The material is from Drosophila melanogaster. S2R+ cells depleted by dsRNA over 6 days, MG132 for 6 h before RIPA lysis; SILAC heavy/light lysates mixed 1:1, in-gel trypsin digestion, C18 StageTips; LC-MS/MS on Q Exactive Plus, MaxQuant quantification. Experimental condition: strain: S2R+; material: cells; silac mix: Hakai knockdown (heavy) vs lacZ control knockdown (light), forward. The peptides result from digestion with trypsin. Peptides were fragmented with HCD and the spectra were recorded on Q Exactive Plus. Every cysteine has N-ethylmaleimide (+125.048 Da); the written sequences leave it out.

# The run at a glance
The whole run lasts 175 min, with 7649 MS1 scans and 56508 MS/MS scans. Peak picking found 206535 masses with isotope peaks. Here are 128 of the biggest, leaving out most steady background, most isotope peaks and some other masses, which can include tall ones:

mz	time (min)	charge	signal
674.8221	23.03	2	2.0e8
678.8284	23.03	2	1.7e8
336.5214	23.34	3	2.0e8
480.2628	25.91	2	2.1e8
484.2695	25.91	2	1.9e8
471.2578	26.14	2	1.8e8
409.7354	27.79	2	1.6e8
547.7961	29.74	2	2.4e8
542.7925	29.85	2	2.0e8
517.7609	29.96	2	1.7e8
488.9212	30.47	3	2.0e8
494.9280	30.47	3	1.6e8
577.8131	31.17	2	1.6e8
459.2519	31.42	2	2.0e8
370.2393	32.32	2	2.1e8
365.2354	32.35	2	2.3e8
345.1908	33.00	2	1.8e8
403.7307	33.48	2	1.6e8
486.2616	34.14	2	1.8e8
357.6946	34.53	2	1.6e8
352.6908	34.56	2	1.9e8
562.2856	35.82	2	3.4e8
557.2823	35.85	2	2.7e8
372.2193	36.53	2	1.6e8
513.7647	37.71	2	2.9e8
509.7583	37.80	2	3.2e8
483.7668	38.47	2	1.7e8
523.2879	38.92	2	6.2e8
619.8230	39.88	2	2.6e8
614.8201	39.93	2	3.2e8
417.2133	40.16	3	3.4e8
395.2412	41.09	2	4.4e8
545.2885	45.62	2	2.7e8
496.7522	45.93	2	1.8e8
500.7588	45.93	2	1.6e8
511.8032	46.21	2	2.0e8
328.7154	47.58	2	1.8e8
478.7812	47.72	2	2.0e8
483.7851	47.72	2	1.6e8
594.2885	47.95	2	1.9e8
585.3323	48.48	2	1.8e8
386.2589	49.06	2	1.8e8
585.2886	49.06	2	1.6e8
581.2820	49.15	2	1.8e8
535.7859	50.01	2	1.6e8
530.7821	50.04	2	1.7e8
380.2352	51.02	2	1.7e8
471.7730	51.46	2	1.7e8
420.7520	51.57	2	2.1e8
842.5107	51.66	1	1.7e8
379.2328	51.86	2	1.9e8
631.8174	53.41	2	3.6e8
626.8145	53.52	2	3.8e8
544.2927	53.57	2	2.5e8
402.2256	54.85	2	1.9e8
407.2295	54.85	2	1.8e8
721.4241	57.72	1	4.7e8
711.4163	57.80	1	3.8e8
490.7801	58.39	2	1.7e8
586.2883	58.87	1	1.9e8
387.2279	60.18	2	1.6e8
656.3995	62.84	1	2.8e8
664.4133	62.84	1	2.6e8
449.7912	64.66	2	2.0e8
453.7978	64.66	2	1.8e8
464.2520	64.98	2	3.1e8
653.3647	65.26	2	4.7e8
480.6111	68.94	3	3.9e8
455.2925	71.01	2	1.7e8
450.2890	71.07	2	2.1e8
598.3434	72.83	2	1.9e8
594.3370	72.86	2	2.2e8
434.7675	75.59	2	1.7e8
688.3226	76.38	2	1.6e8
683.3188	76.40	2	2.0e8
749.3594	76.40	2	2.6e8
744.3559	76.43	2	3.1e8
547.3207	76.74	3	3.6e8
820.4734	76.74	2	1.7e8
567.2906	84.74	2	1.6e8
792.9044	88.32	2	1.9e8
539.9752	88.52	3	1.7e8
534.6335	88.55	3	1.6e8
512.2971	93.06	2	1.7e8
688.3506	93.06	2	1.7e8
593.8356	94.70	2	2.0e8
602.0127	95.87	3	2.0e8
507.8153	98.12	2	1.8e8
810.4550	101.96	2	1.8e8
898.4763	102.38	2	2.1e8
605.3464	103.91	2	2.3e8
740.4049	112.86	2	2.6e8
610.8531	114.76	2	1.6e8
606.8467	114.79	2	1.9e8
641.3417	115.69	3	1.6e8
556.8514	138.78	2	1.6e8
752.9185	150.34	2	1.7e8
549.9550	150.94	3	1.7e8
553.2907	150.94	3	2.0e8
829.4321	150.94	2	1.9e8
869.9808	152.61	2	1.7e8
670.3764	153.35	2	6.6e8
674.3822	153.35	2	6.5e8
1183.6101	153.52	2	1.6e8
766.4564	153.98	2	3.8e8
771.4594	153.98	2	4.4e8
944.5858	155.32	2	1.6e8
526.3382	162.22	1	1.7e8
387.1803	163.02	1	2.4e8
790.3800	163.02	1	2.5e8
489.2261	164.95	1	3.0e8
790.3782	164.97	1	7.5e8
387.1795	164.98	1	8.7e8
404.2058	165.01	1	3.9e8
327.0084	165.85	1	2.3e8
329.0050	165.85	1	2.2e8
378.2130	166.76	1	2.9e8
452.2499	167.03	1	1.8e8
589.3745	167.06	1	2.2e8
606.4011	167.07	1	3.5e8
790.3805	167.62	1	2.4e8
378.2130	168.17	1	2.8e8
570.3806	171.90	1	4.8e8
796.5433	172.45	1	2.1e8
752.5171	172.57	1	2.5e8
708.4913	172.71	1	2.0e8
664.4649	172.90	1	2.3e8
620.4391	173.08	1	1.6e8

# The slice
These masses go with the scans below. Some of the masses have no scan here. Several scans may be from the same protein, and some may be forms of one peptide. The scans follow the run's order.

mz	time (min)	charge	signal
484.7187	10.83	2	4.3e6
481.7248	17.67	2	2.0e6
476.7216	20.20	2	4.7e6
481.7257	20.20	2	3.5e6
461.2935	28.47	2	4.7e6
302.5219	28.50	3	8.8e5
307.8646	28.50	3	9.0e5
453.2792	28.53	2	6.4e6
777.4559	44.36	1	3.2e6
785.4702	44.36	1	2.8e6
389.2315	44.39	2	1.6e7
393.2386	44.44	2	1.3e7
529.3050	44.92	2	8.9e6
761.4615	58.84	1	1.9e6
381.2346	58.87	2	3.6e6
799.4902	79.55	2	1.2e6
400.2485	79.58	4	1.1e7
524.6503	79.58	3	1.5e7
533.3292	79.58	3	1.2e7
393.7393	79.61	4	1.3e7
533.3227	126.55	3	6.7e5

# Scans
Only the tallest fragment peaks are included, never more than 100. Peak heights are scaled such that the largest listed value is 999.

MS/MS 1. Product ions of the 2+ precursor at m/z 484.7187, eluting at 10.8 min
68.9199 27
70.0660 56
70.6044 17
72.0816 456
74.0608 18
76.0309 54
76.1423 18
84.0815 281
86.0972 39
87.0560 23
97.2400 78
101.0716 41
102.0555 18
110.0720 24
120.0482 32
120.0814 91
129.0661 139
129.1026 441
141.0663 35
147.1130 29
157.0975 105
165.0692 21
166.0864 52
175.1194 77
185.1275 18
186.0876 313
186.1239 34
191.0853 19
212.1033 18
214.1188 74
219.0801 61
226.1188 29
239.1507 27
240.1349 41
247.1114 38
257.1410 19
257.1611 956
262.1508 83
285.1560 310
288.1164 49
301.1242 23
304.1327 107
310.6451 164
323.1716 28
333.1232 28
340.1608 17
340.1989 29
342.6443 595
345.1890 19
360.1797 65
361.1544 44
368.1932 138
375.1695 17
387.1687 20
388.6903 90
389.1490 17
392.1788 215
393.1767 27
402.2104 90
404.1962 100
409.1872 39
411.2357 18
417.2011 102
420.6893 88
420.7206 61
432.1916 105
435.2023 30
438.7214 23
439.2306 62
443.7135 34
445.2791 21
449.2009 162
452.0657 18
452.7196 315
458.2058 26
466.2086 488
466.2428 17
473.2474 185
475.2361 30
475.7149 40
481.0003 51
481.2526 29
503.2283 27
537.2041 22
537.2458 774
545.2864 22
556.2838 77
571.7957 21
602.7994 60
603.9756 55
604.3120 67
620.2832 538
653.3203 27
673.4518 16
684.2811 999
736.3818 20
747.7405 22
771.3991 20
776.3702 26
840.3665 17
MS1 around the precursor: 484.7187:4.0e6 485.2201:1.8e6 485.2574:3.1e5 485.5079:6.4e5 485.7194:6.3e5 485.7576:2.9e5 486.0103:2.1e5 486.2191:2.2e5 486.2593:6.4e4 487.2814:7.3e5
Leading candidate: AGGVM(+15.99)AGM(+15.99)SR - 0.99
Explained peaks:
175.1194,y1
262.1508,y2
409.1872,y3
466.2086,y4
537.2458,y5
684.2811,y6
342.6443,y6(2+)
392.1788,y7(2+)
840.3665,y8
420.6893,y8(2+)
449.2009,y9(2+)
129.0661,b2
186.0876,b3
285.1560,b4
432.1916,b5
503.2283,b6
345.1890,y3-CH4SO
402.2104,y4-CH4SO
473.2474,y5-CH4SO
620.2832,y6-CH4SO
310.6451,y6-CH4SO(2+)
360.1797,y7-CH4SO(2+)
776.3702,y8-CH4SO
388.6903,y8-CH4SO(2+)
417.2011,y9-CH4SO(2+)
368.1932,b5-CH4SO
439.2306,b6-CH4SO
101.0716,a2
257.1611,a4
404.1962,a5
475.2361,a6
452.7196,prec-CH4SO(2+)
475.7149,prec-H2O(2+)
129.1026,int. GV-CO
157.0975,int. GV
191.0853,int. M(+15.99)A-CO
214.1188,int. GGV
219.0801,int. M(+15.99)A
247.1114,int. VM(+15.99)
304.1327,int. GVM(+15.99)
361.1544,int. GGVM(+15.99)
375.1695,int. GVM(+15.99)A
72.0816,V immonium

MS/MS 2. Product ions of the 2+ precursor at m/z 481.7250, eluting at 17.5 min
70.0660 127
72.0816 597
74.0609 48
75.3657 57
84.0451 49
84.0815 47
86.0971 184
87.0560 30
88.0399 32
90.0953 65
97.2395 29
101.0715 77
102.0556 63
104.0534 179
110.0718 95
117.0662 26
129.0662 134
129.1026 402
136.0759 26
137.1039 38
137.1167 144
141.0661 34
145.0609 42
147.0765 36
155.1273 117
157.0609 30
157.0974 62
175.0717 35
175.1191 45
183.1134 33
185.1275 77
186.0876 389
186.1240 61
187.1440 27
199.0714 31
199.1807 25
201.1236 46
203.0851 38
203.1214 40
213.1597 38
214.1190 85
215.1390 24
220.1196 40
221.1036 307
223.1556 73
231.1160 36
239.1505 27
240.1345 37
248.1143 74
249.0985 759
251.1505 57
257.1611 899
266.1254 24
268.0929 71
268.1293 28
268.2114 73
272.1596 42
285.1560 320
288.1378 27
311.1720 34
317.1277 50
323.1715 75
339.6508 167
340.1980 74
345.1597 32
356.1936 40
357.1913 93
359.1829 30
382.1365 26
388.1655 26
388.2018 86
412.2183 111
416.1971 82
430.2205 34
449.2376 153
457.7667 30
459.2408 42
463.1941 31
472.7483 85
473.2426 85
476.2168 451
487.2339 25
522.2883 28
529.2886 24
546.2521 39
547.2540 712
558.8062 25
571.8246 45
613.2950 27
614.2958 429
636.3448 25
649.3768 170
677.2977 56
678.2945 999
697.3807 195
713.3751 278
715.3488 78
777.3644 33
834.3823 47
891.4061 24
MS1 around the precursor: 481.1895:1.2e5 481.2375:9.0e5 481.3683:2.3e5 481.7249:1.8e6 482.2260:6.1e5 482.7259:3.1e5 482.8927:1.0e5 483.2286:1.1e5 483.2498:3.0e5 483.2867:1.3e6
Against scan 1, the neutral mass is about 5.99 Da lighter. Recurring here: scan 1's b2, b3 and b4. Shifted by that mass, divided by the ion's charge: scan 1's y6 to 678.2945, y6(2+) to 339.6508, y8 to 834.3823.
Leading candidate: AGGVMAGM(+15.99)SR(+10.01) - 0.99
Explained peaks:
185.1275,y1
272.1596,y2
476.2168,y4
547.2540,y5
678.2945,y6
339.6508,y6(2+)
777.3644,y7
834.3823,y8
891.4061,y9
129.0662,b2
186.0876,b3
285.1560,b4
416.1971,b5
487.2339,b6
412.2183,y4-CH4SO
614.2958,y6-CH4SO
101.0715,a2
257.1611,a4
388.2018,a5
459.2408,a6
214.1190,int. GGV
288.1378,int. GVM
345.1597,int. GGVM
72.0816,V immonium
104.0534,M immonium

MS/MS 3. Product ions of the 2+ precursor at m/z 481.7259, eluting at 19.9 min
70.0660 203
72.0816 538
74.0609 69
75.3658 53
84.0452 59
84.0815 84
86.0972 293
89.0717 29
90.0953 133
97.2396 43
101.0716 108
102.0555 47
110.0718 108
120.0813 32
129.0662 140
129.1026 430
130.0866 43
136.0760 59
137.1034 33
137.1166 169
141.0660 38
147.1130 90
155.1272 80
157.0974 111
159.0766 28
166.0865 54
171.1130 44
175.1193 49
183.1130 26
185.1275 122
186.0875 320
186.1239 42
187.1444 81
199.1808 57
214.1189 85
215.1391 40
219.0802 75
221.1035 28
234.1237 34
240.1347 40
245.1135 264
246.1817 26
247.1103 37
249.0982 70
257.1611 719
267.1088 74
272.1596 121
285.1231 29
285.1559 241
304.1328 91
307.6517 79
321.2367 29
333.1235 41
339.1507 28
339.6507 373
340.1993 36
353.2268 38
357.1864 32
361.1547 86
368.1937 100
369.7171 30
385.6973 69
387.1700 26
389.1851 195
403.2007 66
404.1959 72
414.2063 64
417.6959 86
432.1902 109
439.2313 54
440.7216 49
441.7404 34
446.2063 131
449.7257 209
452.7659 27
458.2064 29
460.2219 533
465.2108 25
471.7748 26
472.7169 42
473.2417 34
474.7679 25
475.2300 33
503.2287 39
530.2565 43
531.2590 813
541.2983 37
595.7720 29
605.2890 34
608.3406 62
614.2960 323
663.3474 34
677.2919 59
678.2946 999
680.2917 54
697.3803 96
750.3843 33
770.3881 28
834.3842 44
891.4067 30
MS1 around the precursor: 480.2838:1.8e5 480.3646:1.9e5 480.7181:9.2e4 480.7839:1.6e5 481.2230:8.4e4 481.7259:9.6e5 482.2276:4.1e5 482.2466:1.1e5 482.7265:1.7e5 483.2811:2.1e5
The same precursor as scan 2, but 2 min later. A modification may sit on another residue here, which would move the fragments between the two sites. Shared peaks include scan 2's b3, b4, y1, y2, y6, y6(2+), y8 and y9.
Leading candidate: AGGVM(+15.99)AGMSR(+10.01) - 0.99
Explained peaks:
185.1275,y1
272.1596,y2
403.2007,y3
460.2219,y4
531.2590,y5
678.2946,y6
339.6507,y6(2+)
389.1851,y7(2+)
834.3842,y8
417.6959,y8(2+)
891.4067,y9
446.2063,y9(2+)
129.0662,b2
186.0875,b3
285.1559,b4
432.1902,b5
503.2287,b6
614.2960,y6-CH4SO
307.6517,y6-CH4SO(2+)
357.1864,y7-CH4SO(2+)
770.3881,y8-CH4SO
385.6973,y8-CH4SO(2+)
414.2063,y9-CH4SO(2+)
368.1937,b5-CH4SO
439.2313,b6-CH4SO
101.0716,a2
257.1611,a4
404.1959,a5
449.7257,prec-CH4SO(2+)
472.7169,prec-H2O(2+)
129.1026,int. GV-CO
157.0974,int. GV
214.1189,int. GGV
219.0802,int. M(+15.99)A
247.1103,int. VM(+15.99)
304.1328,int. GVM(+15.99)
361.1547,int. GGVM(+15.99)
72.0816,V immonium

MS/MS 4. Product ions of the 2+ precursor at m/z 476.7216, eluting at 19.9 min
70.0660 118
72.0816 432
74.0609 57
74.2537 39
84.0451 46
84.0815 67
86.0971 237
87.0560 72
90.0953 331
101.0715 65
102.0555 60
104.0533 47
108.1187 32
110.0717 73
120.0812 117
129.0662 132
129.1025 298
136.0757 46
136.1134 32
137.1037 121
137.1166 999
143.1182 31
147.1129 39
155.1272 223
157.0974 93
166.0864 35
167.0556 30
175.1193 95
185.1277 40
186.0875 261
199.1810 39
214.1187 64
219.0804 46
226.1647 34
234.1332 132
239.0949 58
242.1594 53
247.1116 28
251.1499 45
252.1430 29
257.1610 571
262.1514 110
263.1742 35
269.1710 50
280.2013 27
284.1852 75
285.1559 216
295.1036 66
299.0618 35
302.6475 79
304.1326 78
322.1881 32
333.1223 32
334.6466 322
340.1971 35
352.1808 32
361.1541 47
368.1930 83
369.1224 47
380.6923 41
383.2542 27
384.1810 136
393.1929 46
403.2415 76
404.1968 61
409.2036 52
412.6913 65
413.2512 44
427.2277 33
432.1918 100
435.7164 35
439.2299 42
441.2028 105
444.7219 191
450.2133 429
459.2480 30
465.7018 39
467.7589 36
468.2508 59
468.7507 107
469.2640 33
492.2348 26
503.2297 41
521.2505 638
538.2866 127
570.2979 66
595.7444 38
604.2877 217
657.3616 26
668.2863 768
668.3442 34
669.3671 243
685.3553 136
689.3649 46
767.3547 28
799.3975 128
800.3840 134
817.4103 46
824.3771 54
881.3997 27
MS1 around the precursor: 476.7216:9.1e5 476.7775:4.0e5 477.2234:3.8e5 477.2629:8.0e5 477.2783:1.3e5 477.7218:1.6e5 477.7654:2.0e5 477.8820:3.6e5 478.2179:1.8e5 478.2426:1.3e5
Compared with scan 1, this peptide measures about 15.99 Da lighter. Shared peaks include scan 1's b2, b3, b4, b5, b6, y1 and y2. Shifted by that mass, divided by the ion's charge: that scan's y3 to 393.1929, y4 to 450.2133, y5 to 521.2505, y6 to 668.2863, y6(2+) to 334.6466.
Leading candidate: AGGVM(+15.99)AGMSR - 0.99
Explained peaks:
175.1193,y1
262.1514,y2
393.1929,y3
450.2133,y4
521.2505,y5
668.2863,y6
334.6466,y6(2+)
767.3547,y7
384.1810,y7(2+)
824.3771,y8
412.6913,y8(2+)
881.3997,y9
441.2028,y9(2+)
129.0662,b2
186.0875,b3
285.1559,b4
432.1918,b5
503.2297,b6
604.2877,y6-CH4SO
302.6475,y6-CH4SO(2+)
352.1808,y7-CH4SO(2+)
380.6923,y8-CH4SO(2+)
409.2036,y9-CH4SO(2+)
368.1930,b5-CH4SO
439.2299,b6-CH4SO
101.0715,a2
257.1610,a4
404.1968,a5
444.7219,prec-CH4SO(2+)
214.1187,int. GGV
304.1326,int. GVM(+15.99)
361.1541,int. GGVM(+15.99)
72.0816,V immonium
104.0533,M immonium

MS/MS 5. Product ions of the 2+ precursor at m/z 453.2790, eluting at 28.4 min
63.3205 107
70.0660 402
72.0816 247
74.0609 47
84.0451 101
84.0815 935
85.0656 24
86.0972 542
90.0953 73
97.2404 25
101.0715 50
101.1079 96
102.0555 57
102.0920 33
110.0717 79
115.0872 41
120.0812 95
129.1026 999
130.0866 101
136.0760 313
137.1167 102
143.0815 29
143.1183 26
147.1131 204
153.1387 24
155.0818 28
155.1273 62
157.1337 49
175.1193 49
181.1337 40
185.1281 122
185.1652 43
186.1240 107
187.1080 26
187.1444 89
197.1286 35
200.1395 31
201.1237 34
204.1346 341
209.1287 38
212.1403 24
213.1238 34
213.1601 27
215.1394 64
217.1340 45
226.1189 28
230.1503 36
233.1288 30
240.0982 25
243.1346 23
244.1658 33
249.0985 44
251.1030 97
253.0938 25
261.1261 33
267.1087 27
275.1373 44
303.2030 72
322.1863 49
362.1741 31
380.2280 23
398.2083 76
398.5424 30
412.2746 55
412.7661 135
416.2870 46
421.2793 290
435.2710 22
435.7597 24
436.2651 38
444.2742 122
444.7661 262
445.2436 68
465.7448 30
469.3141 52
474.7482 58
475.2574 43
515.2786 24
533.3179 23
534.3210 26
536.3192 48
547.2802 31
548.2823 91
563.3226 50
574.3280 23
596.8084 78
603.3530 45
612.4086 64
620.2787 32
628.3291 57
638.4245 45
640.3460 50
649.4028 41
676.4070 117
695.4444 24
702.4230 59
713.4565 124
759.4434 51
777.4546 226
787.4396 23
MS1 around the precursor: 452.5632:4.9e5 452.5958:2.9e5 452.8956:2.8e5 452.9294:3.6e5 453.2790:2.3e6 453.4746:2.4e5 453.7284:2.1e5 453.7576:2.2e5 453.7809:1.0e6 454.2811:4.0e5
Leading candidate: KTLM(+15.99)LVGK - 0.99
Explained peaks:
147.1131,y1
204.1346,y2
303.2030,y3
416.2870,y4
563.3226,y5
676.4070,y6
777.4546,y7
230.1503,b2
603.3530,b5
702.4230,b6
759.4434,b7
380.2280,b7(2+)
129.1026,y1-H2O
130.0866,y1-NH3
186.1240,y2-H2O
187.1080,y2-NH3
612.4086,y6-CH4SO
713.4565,y7-CH4SO
212.1403,b2-H2O
213.1238,b2-NH3
638.4245,b6-CH4SO
695.4444,b7-CH4SO
101.1079,a1
421.2793,prec-CH4SO(2+)
444.2742,prec-H2O(2+)
444.7661,prec-NH3(2+)
362.1741,int. TLM(+15.99)
475.2574,int. TLM(+15.99)L
72.0816,V immonium
74.0609,T immonium
84.0815,K-NH3 immonium
86.0972,L/I immonium

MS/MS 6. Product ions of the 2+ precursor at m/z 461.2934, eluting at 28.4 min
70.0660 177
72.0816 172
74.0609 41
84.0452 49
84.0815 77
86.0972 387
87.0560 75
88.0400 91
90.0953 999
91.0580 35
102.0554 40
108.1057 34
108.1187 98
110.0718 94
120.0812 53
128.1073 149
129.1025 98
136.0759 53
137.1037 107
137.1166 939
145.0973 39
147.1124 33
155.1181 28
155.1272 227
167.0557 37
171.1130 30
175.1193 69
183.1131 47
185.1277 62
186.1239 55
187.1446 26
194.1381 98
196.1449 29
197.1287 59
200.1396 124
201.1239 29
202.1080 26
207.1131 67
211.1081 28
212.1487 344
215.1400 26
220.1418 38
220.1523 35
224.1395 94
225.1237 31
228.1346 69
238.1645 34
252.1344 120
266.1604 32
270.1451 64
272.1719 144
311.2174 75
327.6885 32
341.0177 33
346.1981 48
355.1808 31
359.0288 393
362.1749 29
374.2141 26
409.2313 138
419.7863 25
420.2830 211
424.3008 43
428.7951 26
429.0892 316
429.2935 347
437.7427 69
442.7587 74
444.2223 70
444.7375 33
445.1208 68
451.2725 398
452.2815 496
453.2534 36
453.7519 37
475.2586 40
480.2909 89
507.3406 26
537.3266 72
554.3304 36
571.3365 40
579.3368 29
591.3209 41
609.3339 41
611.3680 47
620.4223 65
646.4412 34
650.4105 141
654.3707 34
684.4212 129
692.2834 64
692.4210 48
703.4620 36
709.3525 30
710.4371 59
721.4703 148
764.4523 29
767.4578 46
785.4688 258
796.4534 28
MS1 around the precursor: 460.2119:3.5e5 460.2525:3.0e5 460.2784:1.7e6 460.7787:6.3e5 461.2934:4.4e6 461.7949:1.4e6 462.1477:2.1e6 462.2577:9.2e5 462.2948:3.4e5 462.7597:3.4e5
Leading candidate: K(+8.01)TLM(+15.99)LVGK(+8.01) - 0.99
Explained peaks:
155.1272,y1
212.1487,y2
311.2174,y3
424.3008,y4
571.3365,y5
684.4212,y6
785.4688,y7
238.1645,b2
611.3680,b5
710.4371,b6
767.4578,b7
137.1166,y1-H2O
194.1381,y2-H2O
507.3406,y5-CH4SO
620.4223,y6-CH4SO
721.4703,y7-CH4SO
220.1523,b2-H2O
646.4412,b6-CH4SO
692.4210,b6-H2O
703.4620,b7-CH4SO
429.2935,prec-CH4SO(2+)
362.1749,int. TLM(+15.99)
374.2141,int. LM(+15.99)L
475.2586,int. TLM(+15.99)L
72.0816,V immonium
74.0609,T immonium
86.0972,L/I immonium

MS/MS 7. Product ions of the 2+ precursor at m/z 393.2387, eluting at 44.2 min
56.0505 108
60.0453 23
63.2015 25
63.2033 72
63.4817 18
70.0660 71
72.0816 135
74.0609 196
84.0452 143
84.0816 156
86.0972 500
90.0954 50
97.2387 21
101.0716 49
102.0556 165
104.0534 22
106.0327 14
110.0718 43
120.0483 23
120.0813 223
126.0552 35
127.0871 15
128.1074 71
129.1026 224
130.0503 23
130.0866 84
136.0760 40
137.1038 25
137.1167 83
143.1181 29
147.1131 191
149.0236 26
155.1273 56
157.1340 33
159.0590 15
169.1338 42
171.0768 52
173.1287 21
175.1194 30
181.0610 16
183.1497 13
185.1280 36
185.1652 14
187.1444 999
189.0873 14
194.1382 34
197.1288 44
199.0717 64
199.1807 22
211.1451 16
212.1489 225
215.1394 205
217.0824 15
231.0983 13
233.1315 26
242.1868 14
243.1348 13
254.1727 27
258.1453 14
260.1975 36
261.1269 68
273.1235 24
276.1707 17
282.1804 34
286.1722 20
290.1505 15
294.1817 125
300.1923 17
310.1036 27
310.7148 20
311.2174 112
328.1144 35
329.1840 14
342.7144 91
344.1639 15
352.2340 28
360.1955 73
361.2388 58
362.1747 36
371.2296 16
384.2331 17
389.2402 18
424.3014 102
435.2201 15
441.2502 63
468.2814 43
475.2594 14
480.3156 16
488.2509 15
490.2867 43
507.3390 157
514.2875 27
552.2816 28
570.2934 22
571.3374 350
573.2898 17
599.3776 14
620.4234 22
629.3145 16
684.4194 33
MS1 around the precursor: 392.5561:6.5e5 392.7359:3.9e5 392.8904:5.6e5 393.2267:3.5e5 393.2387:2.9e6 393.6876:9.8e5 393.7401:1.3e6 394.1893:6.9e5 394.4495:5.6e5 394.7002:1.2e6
Relative to scan 6, this peptide measures about 136.11 Da lighter. Recurring here: scan 6's y1, y2, y3, y4, y5 and y6. Shifted by that mass: scan 6's b5 to 475.2594 (b4 here).
Leading candidate: TLM(+15.99)LVGK(+8.01) - 0.99
Explained peaks:
155.1273,y1
212.1489,y2
311.2174,y3
424.3014,y4
571.3374,y5
286.1722,y5(2+)
684.4194,y6
342.7144,y6(2+)
215.1394,b2
362.1747,b3
475.2594,b4
137.1167,y1-H2O
194.1382,y2-H2O
507.3390,y5-CH4SO
254.1727,y5-CH4SO(2+)
620.4234,y6-CH4SO
310.7148,y6-CH4SO(2+)
197.1288,b2-H2O
344.1639,b3-H2O
74.0609,a1
187.1444,a2
361.2388,prec-CH4SO(2+)
384.2331,prec-H2O(2+)
233.1315,int. LM(+15.99)-CO
261.1269,int. LM(+15.99)
360.1955,int. M(+15.99)LV
72.0816,V immonium
86.0972,L/I immonium
104.0534,M immonium

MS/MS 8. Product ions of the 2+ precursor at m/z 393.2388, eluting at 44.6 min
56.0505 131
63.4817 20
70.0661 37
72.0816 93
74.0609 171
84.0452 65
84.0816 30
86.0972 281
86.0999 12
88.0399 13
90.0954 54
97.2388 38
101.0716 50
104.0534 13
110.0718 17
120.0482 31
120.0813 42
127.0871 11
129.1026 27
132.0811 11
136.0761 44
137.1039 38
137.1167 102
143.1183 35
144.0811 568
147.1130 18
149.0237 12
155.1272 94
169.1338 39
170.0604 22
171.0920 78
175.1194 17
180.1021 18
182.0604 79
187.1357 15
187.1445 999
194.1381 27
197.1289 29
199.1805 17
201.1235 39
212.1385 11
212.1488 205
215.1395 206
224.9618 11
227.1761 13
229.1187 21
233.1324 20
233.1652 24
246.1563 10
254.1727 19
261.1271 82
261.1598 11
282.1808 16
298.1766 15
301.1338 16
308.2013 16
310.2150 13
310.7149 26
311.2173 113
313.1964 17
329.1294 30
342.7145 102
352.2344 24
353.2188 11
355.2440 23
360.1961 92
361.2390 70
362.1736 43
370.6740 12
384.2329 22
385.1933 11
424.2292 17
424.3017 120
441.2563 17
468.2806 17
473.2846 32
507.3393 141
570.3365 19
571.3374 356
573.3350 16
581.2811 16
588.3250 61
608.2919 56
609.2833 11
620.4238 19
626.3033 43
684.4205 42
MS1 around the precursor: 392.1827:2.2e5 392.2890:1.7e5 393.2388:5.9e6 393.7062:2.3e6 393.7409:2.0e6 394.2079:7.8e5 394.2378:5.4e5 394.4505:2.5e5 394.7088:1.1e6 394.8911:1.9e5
Same precursor as scan 7 and at about the same time. The peaks in common include scan 7's b3, y1, y2, y3, y4, y5, y6 and y6(2+).
Leading candidate: TLM(+15.99)LVGK(+8.01) - 0.99
Explained peaks:
155.1272,y1
212.1488,y2
311.2173,y3
424.3017,y4
571.3374,y5
684.4205,y6
342.7145,y6(2+)
215.1395,b2
362.1736,b3
137.1167,y1-H2O
194.1381,y2-H2O
507.3393,y5-CH4SO
620.4238,y6-CH4SO
310.7149,y6-CH4SO(2+)
197.1289,b2-H2O
298.1766,b3-CH4SO
74.0609,a1
187.1445,a2
361.2390,prec-CH4SO(2+)
384.2329,prec-H2O(2+)
233.1324,int. LM(+15.99)-CO
261.1271,int. LM(+15.99)
360.1961,int. M(+15.99)LV
72.0816,V immonium
86.0972,L/I immonium
104.0534,M immonium

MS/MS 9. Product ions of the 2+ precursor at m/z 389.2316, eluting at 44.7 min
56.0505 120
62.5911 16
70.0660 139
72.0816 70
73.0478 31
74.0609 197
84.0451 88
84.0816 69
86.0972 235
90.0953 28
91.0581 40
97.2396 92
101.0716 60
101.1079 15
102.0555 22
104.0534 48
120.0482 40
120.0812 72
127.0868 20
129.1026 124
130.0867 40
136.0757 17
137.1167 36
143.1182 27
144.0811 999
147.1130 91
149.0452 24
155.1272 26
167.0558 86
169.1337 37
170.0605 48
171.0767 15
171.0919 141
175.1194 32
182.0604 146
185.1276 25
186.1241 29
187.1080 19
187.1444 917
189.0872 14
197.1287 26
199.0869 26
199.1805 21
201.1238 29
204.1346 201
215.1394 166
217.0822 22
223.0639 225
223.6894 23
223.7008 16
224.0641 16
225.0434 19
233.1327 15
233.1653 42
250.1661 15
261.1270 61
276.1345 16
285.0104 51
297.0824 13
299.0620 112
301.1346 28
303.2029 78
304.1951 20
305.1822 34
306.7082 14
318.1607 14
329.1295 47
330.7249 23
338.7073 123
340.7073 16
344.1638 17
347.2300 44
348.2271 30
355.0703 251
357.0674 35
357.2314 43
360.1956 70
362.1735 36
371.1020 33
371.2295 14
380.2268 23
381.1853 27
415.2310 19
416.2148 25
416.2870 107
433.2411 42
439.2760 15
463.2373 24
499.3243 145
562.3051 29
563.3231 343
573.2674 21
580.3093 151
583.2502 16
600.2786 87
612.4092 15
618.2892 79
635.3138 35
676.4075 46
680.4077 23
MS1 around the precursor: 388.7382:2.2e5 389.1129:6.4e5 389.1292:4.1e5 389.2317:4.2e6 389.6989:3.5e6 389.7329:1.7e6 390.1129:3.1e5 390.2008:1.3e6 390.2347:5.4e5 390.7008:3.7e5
Compared with scan 7, the neutral mass is about 8.01 Da lighter. Recurring here: scan 7's b2 and b3. Shifted by that mass: that scan's y1 to 147.1130, y2 to 204.1346, y3 to 303.2029, y4 to 416.2870, y5 to 563.3231.
Leading candidate: TLM(+15.99)LVGK - 0.99
Explained peaks:
147.1130,y1
204.1346,y2
303.2029,y3
416.2870,y4
563.3231,y5
676.4075,y6
338.7073,y6(2+)
215.1394,b2
362.1735,b3
129.1026,y1-H2O
130.0867,y1-NH3
186.1241,y2-H2O
187.1080,y2-NH3
499.3243,y5-CH4SO
612.4092,y6-CH4SO
306.7082,y6-CH4SO(2+)
197.1287,b2-H2O
344.1638,b3-H2O
74.0609,a1
187.1444,a2
357.2314,prec-CH4SO(2+)
380.2268,prec-H2O(2+)
360.1956,int. M(+15.99)LV
72.0816,V immonium
84.0816,K-NH3 immonium
86.0972,L/I immonium
101.1079,K immonium
104.0534,M immonium

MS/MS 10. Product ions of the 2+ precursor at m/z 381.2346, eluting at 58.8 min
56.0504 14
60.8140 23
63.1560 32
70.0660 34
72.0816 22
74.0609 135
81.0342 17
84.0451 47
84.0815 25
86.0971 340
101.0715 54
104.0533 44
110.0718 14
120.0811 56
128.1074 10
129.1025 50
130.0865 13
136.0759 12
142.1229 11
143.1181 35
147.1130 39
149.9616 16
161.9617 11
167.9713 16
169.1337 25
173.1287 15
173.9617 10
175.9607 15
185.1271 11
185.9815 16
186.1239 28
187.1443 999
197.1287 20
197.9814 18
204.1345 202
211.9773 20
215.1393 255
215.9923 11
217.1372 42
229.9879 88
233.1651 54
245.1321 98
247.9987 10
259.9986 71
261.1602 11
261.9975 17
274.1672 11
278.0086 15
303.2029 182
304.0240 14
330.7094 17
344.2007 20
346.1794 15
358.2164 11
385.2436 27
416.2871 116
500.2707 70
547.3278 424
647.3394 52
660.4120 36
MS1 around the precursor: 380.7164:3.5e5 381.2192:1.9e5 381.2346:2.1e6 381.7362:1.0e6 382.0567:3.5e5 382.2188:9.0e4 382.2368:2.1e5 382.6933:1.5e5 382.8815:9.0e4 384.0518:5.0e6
Against scan 9, the neutral mass is about 15.99 Da lighter. Recurring here: scan 9's b2, y1, y2, y3 and y4. Shifted by that mass, divided by the ion's charge: that scan's b3 to 346.1794, y5 to 547.3278, y6 to 660.4120, y6(2+) to 330.7094.
Leading candidate: TLMLVGK - 0.99
Explained peaks:
147.1130,y1
204.1345,y2
303.2029,y3
416.2871,y4
547.3278,y5
274.1672,y5(2+)
660.4120,y6
330.7094,y6(2+)
215.1393,b2
346.1794,b3
129.1025,y1-H2O
130.0865,y1-NH3
186.1239,y2-H2O
197.1287,b2-H2O
74.0609,a1
187.1443,a2
217.1372,int. LM-CO
245.1321,int. LM
344.2007,int. MLV
358.2164,int. LML
72.0816,V immonium
84.0815,K-NH3 immonium
86.0971,L/I immonium
104.0533,M immonium

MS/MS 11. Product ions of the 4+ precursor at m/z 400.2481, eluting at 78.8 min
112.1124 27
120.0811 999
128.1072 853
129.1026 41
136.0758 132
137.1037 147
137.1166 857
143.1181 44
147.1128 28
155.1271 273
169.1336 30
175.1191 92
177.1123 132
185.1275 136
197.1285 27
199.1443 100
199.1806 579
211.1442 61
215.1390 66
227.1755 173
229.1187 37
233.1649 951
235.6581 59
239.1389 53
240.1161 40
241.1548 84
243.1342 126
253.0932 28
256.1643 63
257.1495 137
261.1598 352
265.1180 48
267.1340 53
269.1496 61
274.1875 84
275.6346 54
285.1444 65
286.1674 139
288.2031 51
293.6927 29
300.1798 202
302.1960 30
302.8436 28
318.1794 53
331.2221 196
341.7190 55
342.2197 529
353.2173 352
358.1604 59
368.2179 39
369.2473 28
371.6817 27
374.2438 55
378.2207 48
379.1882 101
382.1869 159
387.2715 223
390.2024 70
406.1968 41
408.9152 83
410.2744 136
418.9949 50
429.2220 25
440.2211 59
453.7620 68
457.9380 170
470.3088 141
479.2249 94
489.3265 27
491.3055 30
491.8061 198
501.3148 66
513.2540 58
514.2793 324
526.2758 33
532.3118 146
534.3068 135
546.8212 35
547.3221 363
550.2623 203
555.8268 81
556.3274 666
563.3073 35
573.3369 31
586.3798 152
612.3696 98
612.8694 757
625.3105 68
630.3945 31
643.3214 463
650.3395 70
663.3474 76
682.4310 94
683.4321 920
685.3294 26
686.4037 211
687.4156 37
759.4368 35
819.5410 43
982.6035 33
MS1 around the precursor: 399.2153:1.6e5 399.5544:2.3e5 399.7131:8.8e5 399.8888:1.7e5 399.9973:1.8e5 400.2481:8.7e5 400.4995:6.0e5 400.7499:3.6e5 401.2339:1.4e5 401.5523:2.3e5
Leading candidate: IIFLEYK(+8.01)PPK(+8.01)PAR(+10.01) - 0.99
Explained peaks:
185.1275,y1
256.1643,y2
353.2173,y3
177.1123,y3(2+)
489.3265,y4
586.3798,y5
293.6927,y5(2+)
683.4321,y6
342.2197,y6(2+)
819.5410,y7
410.2744,y7(2+)
982.6035,y8
491.8061,y8(2+)
556.3274,y9(2+)
612.8694,y10(2+)
408.9152,y10(3+)
686.4037,y11(2+)
457.9380,y11(3+)
227.1755,b2
374.2438,b3
239.1389,y2-NH3
547.3221,y9-H2O(2+)
199.1806,a2
215.1390,int. LE-CO
233.1649,int. IF-CO
243.1342,int. LE
261.1598,int. IF
300.1798,int. YK(+8.01)
331.2221,int. K(+8.01)PP
390.2024,int. FLE
406.1968,int. LEY
429.2220,int. EYK(+8.01)
526.2758,int. EYK(+8.01)P
120.0811,F immonium
136.0758,Y immonium

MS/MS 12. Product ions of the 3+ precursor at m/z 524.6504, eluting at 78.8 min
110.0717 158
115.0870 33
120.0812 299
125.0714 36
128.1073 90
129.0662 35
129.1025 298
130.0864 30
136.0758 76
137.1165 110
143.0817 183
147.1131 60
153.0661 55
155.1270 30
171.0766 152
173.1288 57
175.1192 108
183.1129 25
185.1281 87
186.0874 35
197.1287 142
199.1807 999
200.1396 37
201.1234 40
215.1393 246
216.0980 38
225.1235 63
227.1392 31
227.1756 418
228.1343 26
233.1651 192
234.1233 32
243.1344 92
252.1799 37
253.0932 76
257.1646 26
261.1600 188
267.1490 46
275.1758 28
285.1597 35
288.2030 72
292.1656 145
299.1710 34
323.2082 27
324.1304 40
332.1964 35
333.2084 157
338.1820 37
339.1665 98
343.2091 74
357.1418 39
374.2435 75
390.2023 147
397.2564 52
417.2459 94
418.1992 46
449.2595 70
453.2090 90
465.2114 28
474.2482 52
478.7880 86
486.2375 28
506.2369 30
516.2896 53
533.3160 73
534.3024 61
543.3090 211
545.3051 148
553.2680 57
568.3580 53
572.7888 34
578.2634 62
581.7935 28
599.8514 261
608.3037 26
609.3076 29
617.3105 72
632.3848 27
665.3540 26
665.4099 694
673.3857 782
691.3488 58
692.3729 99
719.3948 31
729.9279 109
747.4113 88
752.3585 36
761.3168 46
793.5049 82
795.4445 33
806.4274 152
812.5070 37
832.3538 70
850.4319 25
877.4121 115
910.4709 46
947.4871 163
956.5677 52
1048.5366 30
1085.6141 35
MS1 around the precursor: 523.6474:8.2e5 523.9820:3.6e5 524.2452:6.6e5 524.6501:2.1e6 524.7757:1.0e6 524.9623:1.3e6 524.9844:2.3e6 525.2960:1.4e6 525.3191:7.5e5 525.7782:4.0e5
Compared with scan 11, this peptide measures about 26.03 Da lighter. Recurring here: that scan's b2 and b3. Moved by the same mass, divided by the ion's charge: scan 11's y7 to 793.5049, y7(2+) to 397.2564, y8 to 956.5677, y8(2+) to 478.7880, y9(2+) to 543.3090.
Leading candidate: IIFLEYKPPKPAR - 0.99
Explained peaks:
175.1192,y1
343.2091,y3
568.3580,y5
665.4099,y6
333.2084,y6(2+)
793.5049,y7
397.2564,y7(2+)
956.5677,y8
478.7880,y8(2+)
1085.6141,y9
543.3090,y9(2+)
599.8514,y10(2+)
673.3857,y11(2+)
449.2595,y11(3+)
729.9279,y12(2+)
227.1756,b2
374.2435,b3
534.3024,y9-H2O(2+)
199.1807,a2
215.1393,int. LE-CO
225.1235,int. LE-H2O
233.1651,int. IF-CO
243.1344,int. LE
261.1600,int. IF
292.1656,int. YK
323.2082,int. KPP
390.2023,int. FLE
553.2680,int. FLEY
120.0812,F immonium
136.0758,Y immonium
Looks chimeric with: ILIANTPMDTDKIK, 3+, precursor 524.96. Ions: y1 147.1131, y6 719.3948, y7 850.4319, y8 947.4871, y9 1048.5366

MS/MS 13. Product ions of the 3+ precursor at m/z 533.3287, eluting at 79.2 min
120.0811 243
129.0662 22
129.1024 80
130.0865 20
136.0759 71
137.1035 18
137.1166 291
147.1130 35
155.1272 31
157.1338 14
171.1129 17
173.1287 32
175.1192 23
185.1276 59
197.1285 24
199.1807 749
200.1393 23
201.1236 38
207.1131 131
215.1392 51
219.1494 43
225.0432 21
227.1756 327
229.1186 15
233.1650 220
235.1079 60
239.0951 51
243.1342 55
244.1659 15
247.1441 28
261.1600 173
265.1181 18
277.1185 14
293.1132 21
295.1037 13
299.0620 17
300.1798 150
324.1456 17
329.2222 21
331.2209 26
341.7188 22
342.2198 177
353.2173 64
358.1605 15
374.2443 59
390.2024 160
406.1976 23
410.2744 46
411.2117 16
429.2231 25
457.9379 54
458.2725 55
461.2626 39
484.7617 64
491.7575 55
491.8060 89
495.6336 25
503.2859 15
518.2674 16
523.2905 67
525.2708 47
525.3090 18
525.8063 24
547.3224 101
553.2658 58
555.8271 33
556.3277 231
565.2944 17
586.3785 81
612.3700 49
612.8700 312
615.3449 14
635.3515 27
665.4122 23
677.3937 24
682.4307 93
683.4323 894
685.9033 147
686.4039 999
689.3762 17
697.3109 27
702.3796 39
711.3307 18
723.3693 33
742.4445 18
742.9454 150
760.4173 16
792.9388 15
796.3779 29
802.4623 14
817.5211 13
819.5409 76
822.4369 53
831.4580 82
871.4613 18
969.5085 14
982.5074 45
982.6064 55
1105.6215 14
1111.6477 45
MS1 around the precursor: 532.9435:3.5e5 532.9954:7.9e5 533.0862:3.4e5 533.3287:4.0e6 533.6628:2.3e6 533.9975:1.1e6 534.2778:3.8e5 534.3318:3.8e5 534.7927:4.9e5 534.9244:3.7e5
Same neutral mass as scan 11, at another charge and at about the same time. The peaks in common include scan 11's y7, y7(2+), y8, y8(2+), y9(2+), y10(2+), y11(2+) and y11(3+).
Leading candidate: IIFLEYK(+8.01)PPK(+8.01)PAR(+10.01) - 0.99
Explained peaks:
185.1276,y1
353.2173,y3
586.3785,y5
683.4323,y6
342.2198,y6(2+)
819.5409,y7
410.2744,y7(2+)
982.6064,y8
491.8060,y8(2+)
1111.6477,y9
556.3277,y9(2+)
612.8700,y10(2+)
686.4039,y11(2+)
457.9379,y11(3+)
742.9454,y12(2+)
495.6336,y12(3+)
227.1756,b2
374.2443,b3
458.2725,b7(2+)
547.3224,y9-H2O(2+)
677.3937,y11-H2O(2+)
199.1807,a2
215.1392,int. LE-CO
233.1650,int. IF-CO
243.1342,int. LE
261.1600,int. IF
265.1181,int. EY-CO
293.1132,int. EY
300.1798,int. YK(+8.01)
331.2209,int. K(+8.01)PP
390.2024,int. FLE
406.1976,int. LEY
411.2117,int. EYK(+8.01)-H2O
429.2231,int. EYK(+8.01)
503.2859,int. IFLE
553.2658,int. FLEY
120.0811,F immonium
136.0759,Y immonium

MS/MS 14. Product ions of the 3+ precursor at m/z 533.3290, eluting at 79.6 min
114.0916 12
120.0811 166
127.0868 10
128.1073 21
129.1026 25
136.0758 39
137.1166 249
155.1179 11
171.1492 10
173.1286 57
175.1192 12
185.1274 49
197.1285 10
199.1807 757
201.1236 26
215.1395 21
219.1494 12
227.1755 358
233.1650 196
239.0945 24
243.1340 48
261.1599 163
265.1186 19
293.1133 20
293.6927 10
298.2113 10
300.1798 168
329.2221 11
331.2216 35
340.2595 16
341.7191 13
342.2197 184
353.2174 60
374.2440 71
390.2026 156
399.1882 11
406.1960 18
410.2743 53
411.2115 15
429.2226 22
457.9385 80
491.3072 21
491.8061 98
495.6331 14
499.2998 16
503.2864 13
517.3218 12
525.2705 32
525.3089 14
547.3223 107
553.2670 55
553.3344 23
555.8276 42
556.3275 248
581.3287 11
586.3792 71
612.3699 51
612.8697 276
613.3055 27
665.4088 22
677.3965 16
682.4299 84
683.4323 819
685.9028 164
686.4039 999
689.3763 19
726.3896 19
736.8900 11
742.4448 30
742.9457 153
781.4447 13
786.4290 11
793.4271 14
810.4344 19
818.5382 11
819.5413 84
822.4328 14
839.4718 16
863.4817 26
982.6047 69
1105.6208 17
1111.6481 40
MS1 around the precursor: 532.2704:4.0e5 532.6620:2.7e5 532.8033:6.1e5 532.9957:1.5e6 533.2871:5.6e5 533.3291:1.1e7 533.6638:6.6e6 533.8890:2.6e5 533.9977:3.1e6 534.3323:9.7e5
The same precursor as scan 13 and at about the same time. Shared peaks include that scan's y8(2+), y9, y9(2+), y10(2+), y11(2+), y11(3+), y12(2+) and y12(3+).
Leading candidate: IIFLEYK(+8.01)PPK(+8.01)PAR(+10.01) - 0.99
Explained peaks:
185.1274,y1
353.2174,y3
586.3792,y5
293.6927,y5(2+)
683.4323,y6
342.2197,y6(2+)
819.5413,y7
410.2743,y7(2+)
982.6047,y8
491.8061,y8(2+)
1111.6481,y9
556.3275,y9(2+)
612.8697,y10(2+)
686.4039,y11(2+)
457.9385,y11(3+)
742.9457,y12(2+)
495.6331,y12(3+)
227.1755,b2
374.2440,b3
547.3223,y9-H2O(2+)
677.3965,y11-H2O(2+)
199.1807,a2
215.1395,int. LE-CO
233.1650,int. IF-CO
243.1340,int. LE
261.1599,int. IF
265.1186,int. EY-CO
293.1133,int. EY
300.1798,int. YK(+8.01)
331.2216,int. K(+8.01)PP
390.2026,int. FLE
406.1960,int. LEY
411.2115,int. EYK(+8.01)-H2O
429.2226,int. EYK(+8.01)
503.2864,int. IFLE
553.2670,int. FLEY
120.0811,F immonium
136.0758,Y immonium

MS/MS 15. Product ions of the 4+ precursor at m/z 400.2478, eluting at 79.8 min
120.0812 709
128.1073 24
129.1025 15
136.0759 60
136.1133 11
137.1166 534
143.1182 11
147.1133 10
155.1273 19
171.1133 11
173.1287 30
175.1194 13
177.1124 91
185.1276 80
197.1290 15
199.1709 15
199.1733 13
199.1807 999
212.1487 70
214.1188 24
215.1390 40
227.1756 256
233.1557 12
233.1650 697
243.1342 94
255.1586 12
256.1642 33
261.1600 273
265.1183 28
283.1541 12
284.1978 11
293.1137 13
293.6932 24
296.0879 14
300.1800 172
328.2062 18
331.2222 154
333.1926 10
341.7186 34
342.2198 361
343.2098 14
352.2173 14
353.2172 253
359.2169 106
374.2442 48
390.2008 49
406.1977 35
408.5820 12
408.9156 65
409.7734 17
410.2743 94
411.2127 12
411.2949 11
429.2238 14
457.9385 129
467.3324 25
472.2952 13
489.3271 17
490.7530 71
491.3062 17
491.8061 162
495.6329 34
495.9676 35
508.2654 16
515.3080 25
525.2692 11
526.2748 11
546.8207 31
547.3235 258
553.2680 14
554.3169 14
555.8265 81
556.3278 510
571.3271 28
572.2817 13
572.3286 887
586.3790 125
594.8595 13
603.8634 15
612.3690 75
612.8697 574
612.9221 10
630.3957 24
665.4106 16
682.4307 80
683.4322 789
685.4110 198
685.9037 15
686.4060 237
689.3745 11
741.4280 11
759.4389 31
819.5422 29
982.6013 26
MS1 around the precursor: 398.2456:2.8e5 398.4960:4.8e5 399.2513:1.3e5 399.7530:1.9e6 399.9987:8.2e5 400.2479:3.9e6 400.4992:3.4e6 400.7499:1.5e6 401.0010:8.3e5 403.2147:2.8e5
Same precursor as scan 11. The peaks in common include scan 11's y7(2+), y8, y8(2+), y9(2+), y10(2+), y10(3+), y11(2+) and y11(3+).
Leading candidate: IIFLEYK(+8.01)PPK(+8.01)PAR(+10.01) - 0.99
Explained peaks:
185.1276,y1
256.1642,y2
353.2172,y3
177.1124,y3(2+)
489.3271,y4
586.3790,y5
293.6932,y5(2+)
683.4322,y6
342.2198,y6(2+)
819.5422,y7
410.2743,y7(2+)
982.6013,y8
491.8061,y8(2+)
328.2062,y8(3+)
556.3278,y9(2+)
612.8697,y10(2+)
408.9156,y10(3+)
686.4060,y11(2+)
457.9385,y11(3+)
495.6329,y12(3+)
227.1756,b2
374.2442,b3
472.2952,y4-NH3
547.3235,y9-H2O(2+)
603.8634,y10-H2O(2+)
546.8207,b9-NH3(2+)
199.1807,a2
215.1390,int. LE-CO
233.1650,int. IF-CO
243.1342,int. LE
261.1600,int. IF
265.1183,int. EY-CO
293.1137,int. EY
300.1800,int. YK(+8.01)
331.2222,int. K(+8.01)PP
390.2008,int. FLE
406.1977,int. LEY
411.2127,int. EYK(+8.01)-H2O
429.2238,int. EYK(+8.01)
467.3324,int. K(+8.01)PPK(+8.01)
526.2748,int. EYK(+8.01)P
553.2680,int. FLEY
120.0812,F immonium
136.0759,Y immonium
495.9676,y12(3+) 13C

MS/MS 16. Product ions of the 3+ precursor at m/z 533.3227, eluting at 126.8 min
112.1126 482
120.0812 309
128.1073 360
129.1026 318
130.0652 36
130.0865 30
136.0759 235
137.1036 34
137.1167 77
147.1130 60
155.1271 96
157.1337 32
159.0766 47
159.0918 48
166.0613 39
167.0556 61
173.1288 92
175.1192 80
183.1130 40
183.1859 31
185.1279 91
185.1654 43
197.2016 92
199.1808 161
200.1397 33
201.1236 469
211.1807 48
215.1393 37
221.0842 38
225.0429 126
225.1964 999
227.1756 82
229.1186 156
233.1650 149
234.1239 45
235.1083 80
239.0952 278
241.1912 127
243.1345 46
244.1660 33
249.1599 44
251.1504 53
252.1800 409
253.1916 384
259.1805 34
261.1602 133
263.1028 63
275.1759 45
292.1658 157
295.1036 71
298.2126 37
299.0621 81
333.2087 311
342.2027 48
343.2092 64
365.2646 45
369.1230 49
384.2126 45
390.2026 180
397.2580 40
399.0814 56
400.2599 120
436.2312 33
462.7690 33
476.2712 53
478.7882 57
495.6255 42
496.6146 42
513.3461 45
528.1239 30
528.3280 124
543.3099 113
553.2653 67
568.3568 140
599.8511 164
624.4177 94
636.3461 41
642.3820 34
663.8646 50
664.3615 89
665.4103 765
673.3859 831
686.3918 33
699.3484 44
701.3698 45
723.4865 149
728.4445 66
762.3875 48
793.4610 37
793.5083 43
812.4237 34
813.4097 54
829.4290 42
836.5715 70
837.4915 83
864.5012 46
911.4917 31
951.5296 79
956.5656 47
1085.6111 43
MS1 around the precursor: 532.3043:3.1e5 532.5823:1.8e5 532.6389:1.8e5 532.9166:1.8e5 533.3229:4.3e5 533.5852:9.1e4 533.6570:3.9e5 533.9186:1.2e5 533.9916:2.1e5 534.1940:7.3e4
Compared with scan 12, this peptide measures about 26.02 Da heavier. Shared peaks include scan 12's y7, y7(2+), y8, y8(2+), y9, y9(2+), y10(2+) and y11(2+). Moved by the same mass: that scan's b2 to 253.1916, b3 to 400.2599.
Leading candidate: (+26.02)-IIFLEYKPPKPAR - 0.80 / none of these - 0.20
Explained peaks:
175.1192,y1
343.2092,y3
568.3568,y5
665.4103,y6
333.2087,y6(2+)
793.5083,y7
397.2580,y7(2+)
956.5656,y8
478.7882,y8(2+)
1085.6111,y9
543.3099,y9(2+)
599.8511,y10(2+)
673.3859,y11(2+)
253.1916,b2
400.2599,b3
513.3461,b4
642.3820,b5
112.1126,a1
225.1964,a2
215.1393,int. LE-CO
233.1650,int. IF-CO
243.1345,int. LE
261.1602,int. IF
292.1658,int. YK
390.2026,int. FLE
553.2653,int. FLEY
120.0812,F immonium
136.0759,Y immonium

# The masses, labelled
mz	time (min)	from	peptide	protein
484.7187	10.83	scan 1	AGGVM(+15.99)AGM(+15.99)SR	Dip-B
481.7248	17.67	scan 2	AGGVMAGM(+15.99)SR(+10.01)	Dip-B
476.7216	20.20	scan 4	AGGVM(+15.99)AGMSR	Dip-B
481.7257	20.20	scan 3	AGGVM(+15.99)AGMSR(+10.01)	Dip-B
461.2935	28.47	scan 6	K(+8.01)TLM(+15.99)LVGK(+8.01)	Dip-B
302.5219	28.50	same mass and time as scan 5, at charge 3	KTLM(+15.99)LVGK	Dip-B
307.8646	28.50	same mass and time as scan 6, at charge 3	K(+8.01)TLM(+15.99)LVGK(+8.01)	Dip-B
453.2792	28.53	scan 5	KTLM(+15.99)LVGK	Dip-B
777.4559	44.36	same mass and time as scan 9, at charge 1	TLM(+15.99)LVGK	Dip-B
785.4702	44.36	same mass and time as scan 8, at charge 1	TLM(+15.99)LVGK(+8.01)	Dip-B
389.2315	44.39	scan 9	TLM(+15.99)LVGK	Dip-B
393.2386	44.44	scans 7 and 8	TLM(+15.99)LVGK(+8.01)	Dip-B
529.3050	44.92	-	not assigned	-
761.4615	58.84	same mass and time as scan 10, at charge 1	TLMLVGK	Dip-B
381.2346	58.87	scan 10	TLMLVGK	Dip-B
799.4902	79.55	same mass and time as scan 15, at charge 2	IIFLEYK(+8.01)PPK(+8.01)PAR(+10.01)	Dip-B
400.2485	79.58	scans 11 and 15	IIFLEYK(+8.01)PPK(+8.01)PAR(+10.01)	Dip-B
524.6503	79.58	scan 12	IIFLEYKPPKPAR	Dip-B
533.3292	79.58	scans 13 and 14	IIFLEYK(+8.01)PPK(+8.01)PAR(+10.01)	Dip-B
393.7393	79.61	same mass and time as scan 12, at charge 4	IIFLEYKPPKPAR	Dip-B
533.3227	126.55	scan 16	(+26.02)-IIFLEYKPPKPAR (uncertain)	Dip-B, if the peptide is right

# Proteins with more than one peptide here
- Scans 1, 2, 3, 4, 5, 6, 7, 8, 9, 10, 11, 12, 13, 14 and 15: 4 peptides of Dipeptidase B, isoform A (Dip-B, Q9VFQ9). These scans cover residues 236-256 and 269-278 of its 508 residues. Scan 16 may belong here too.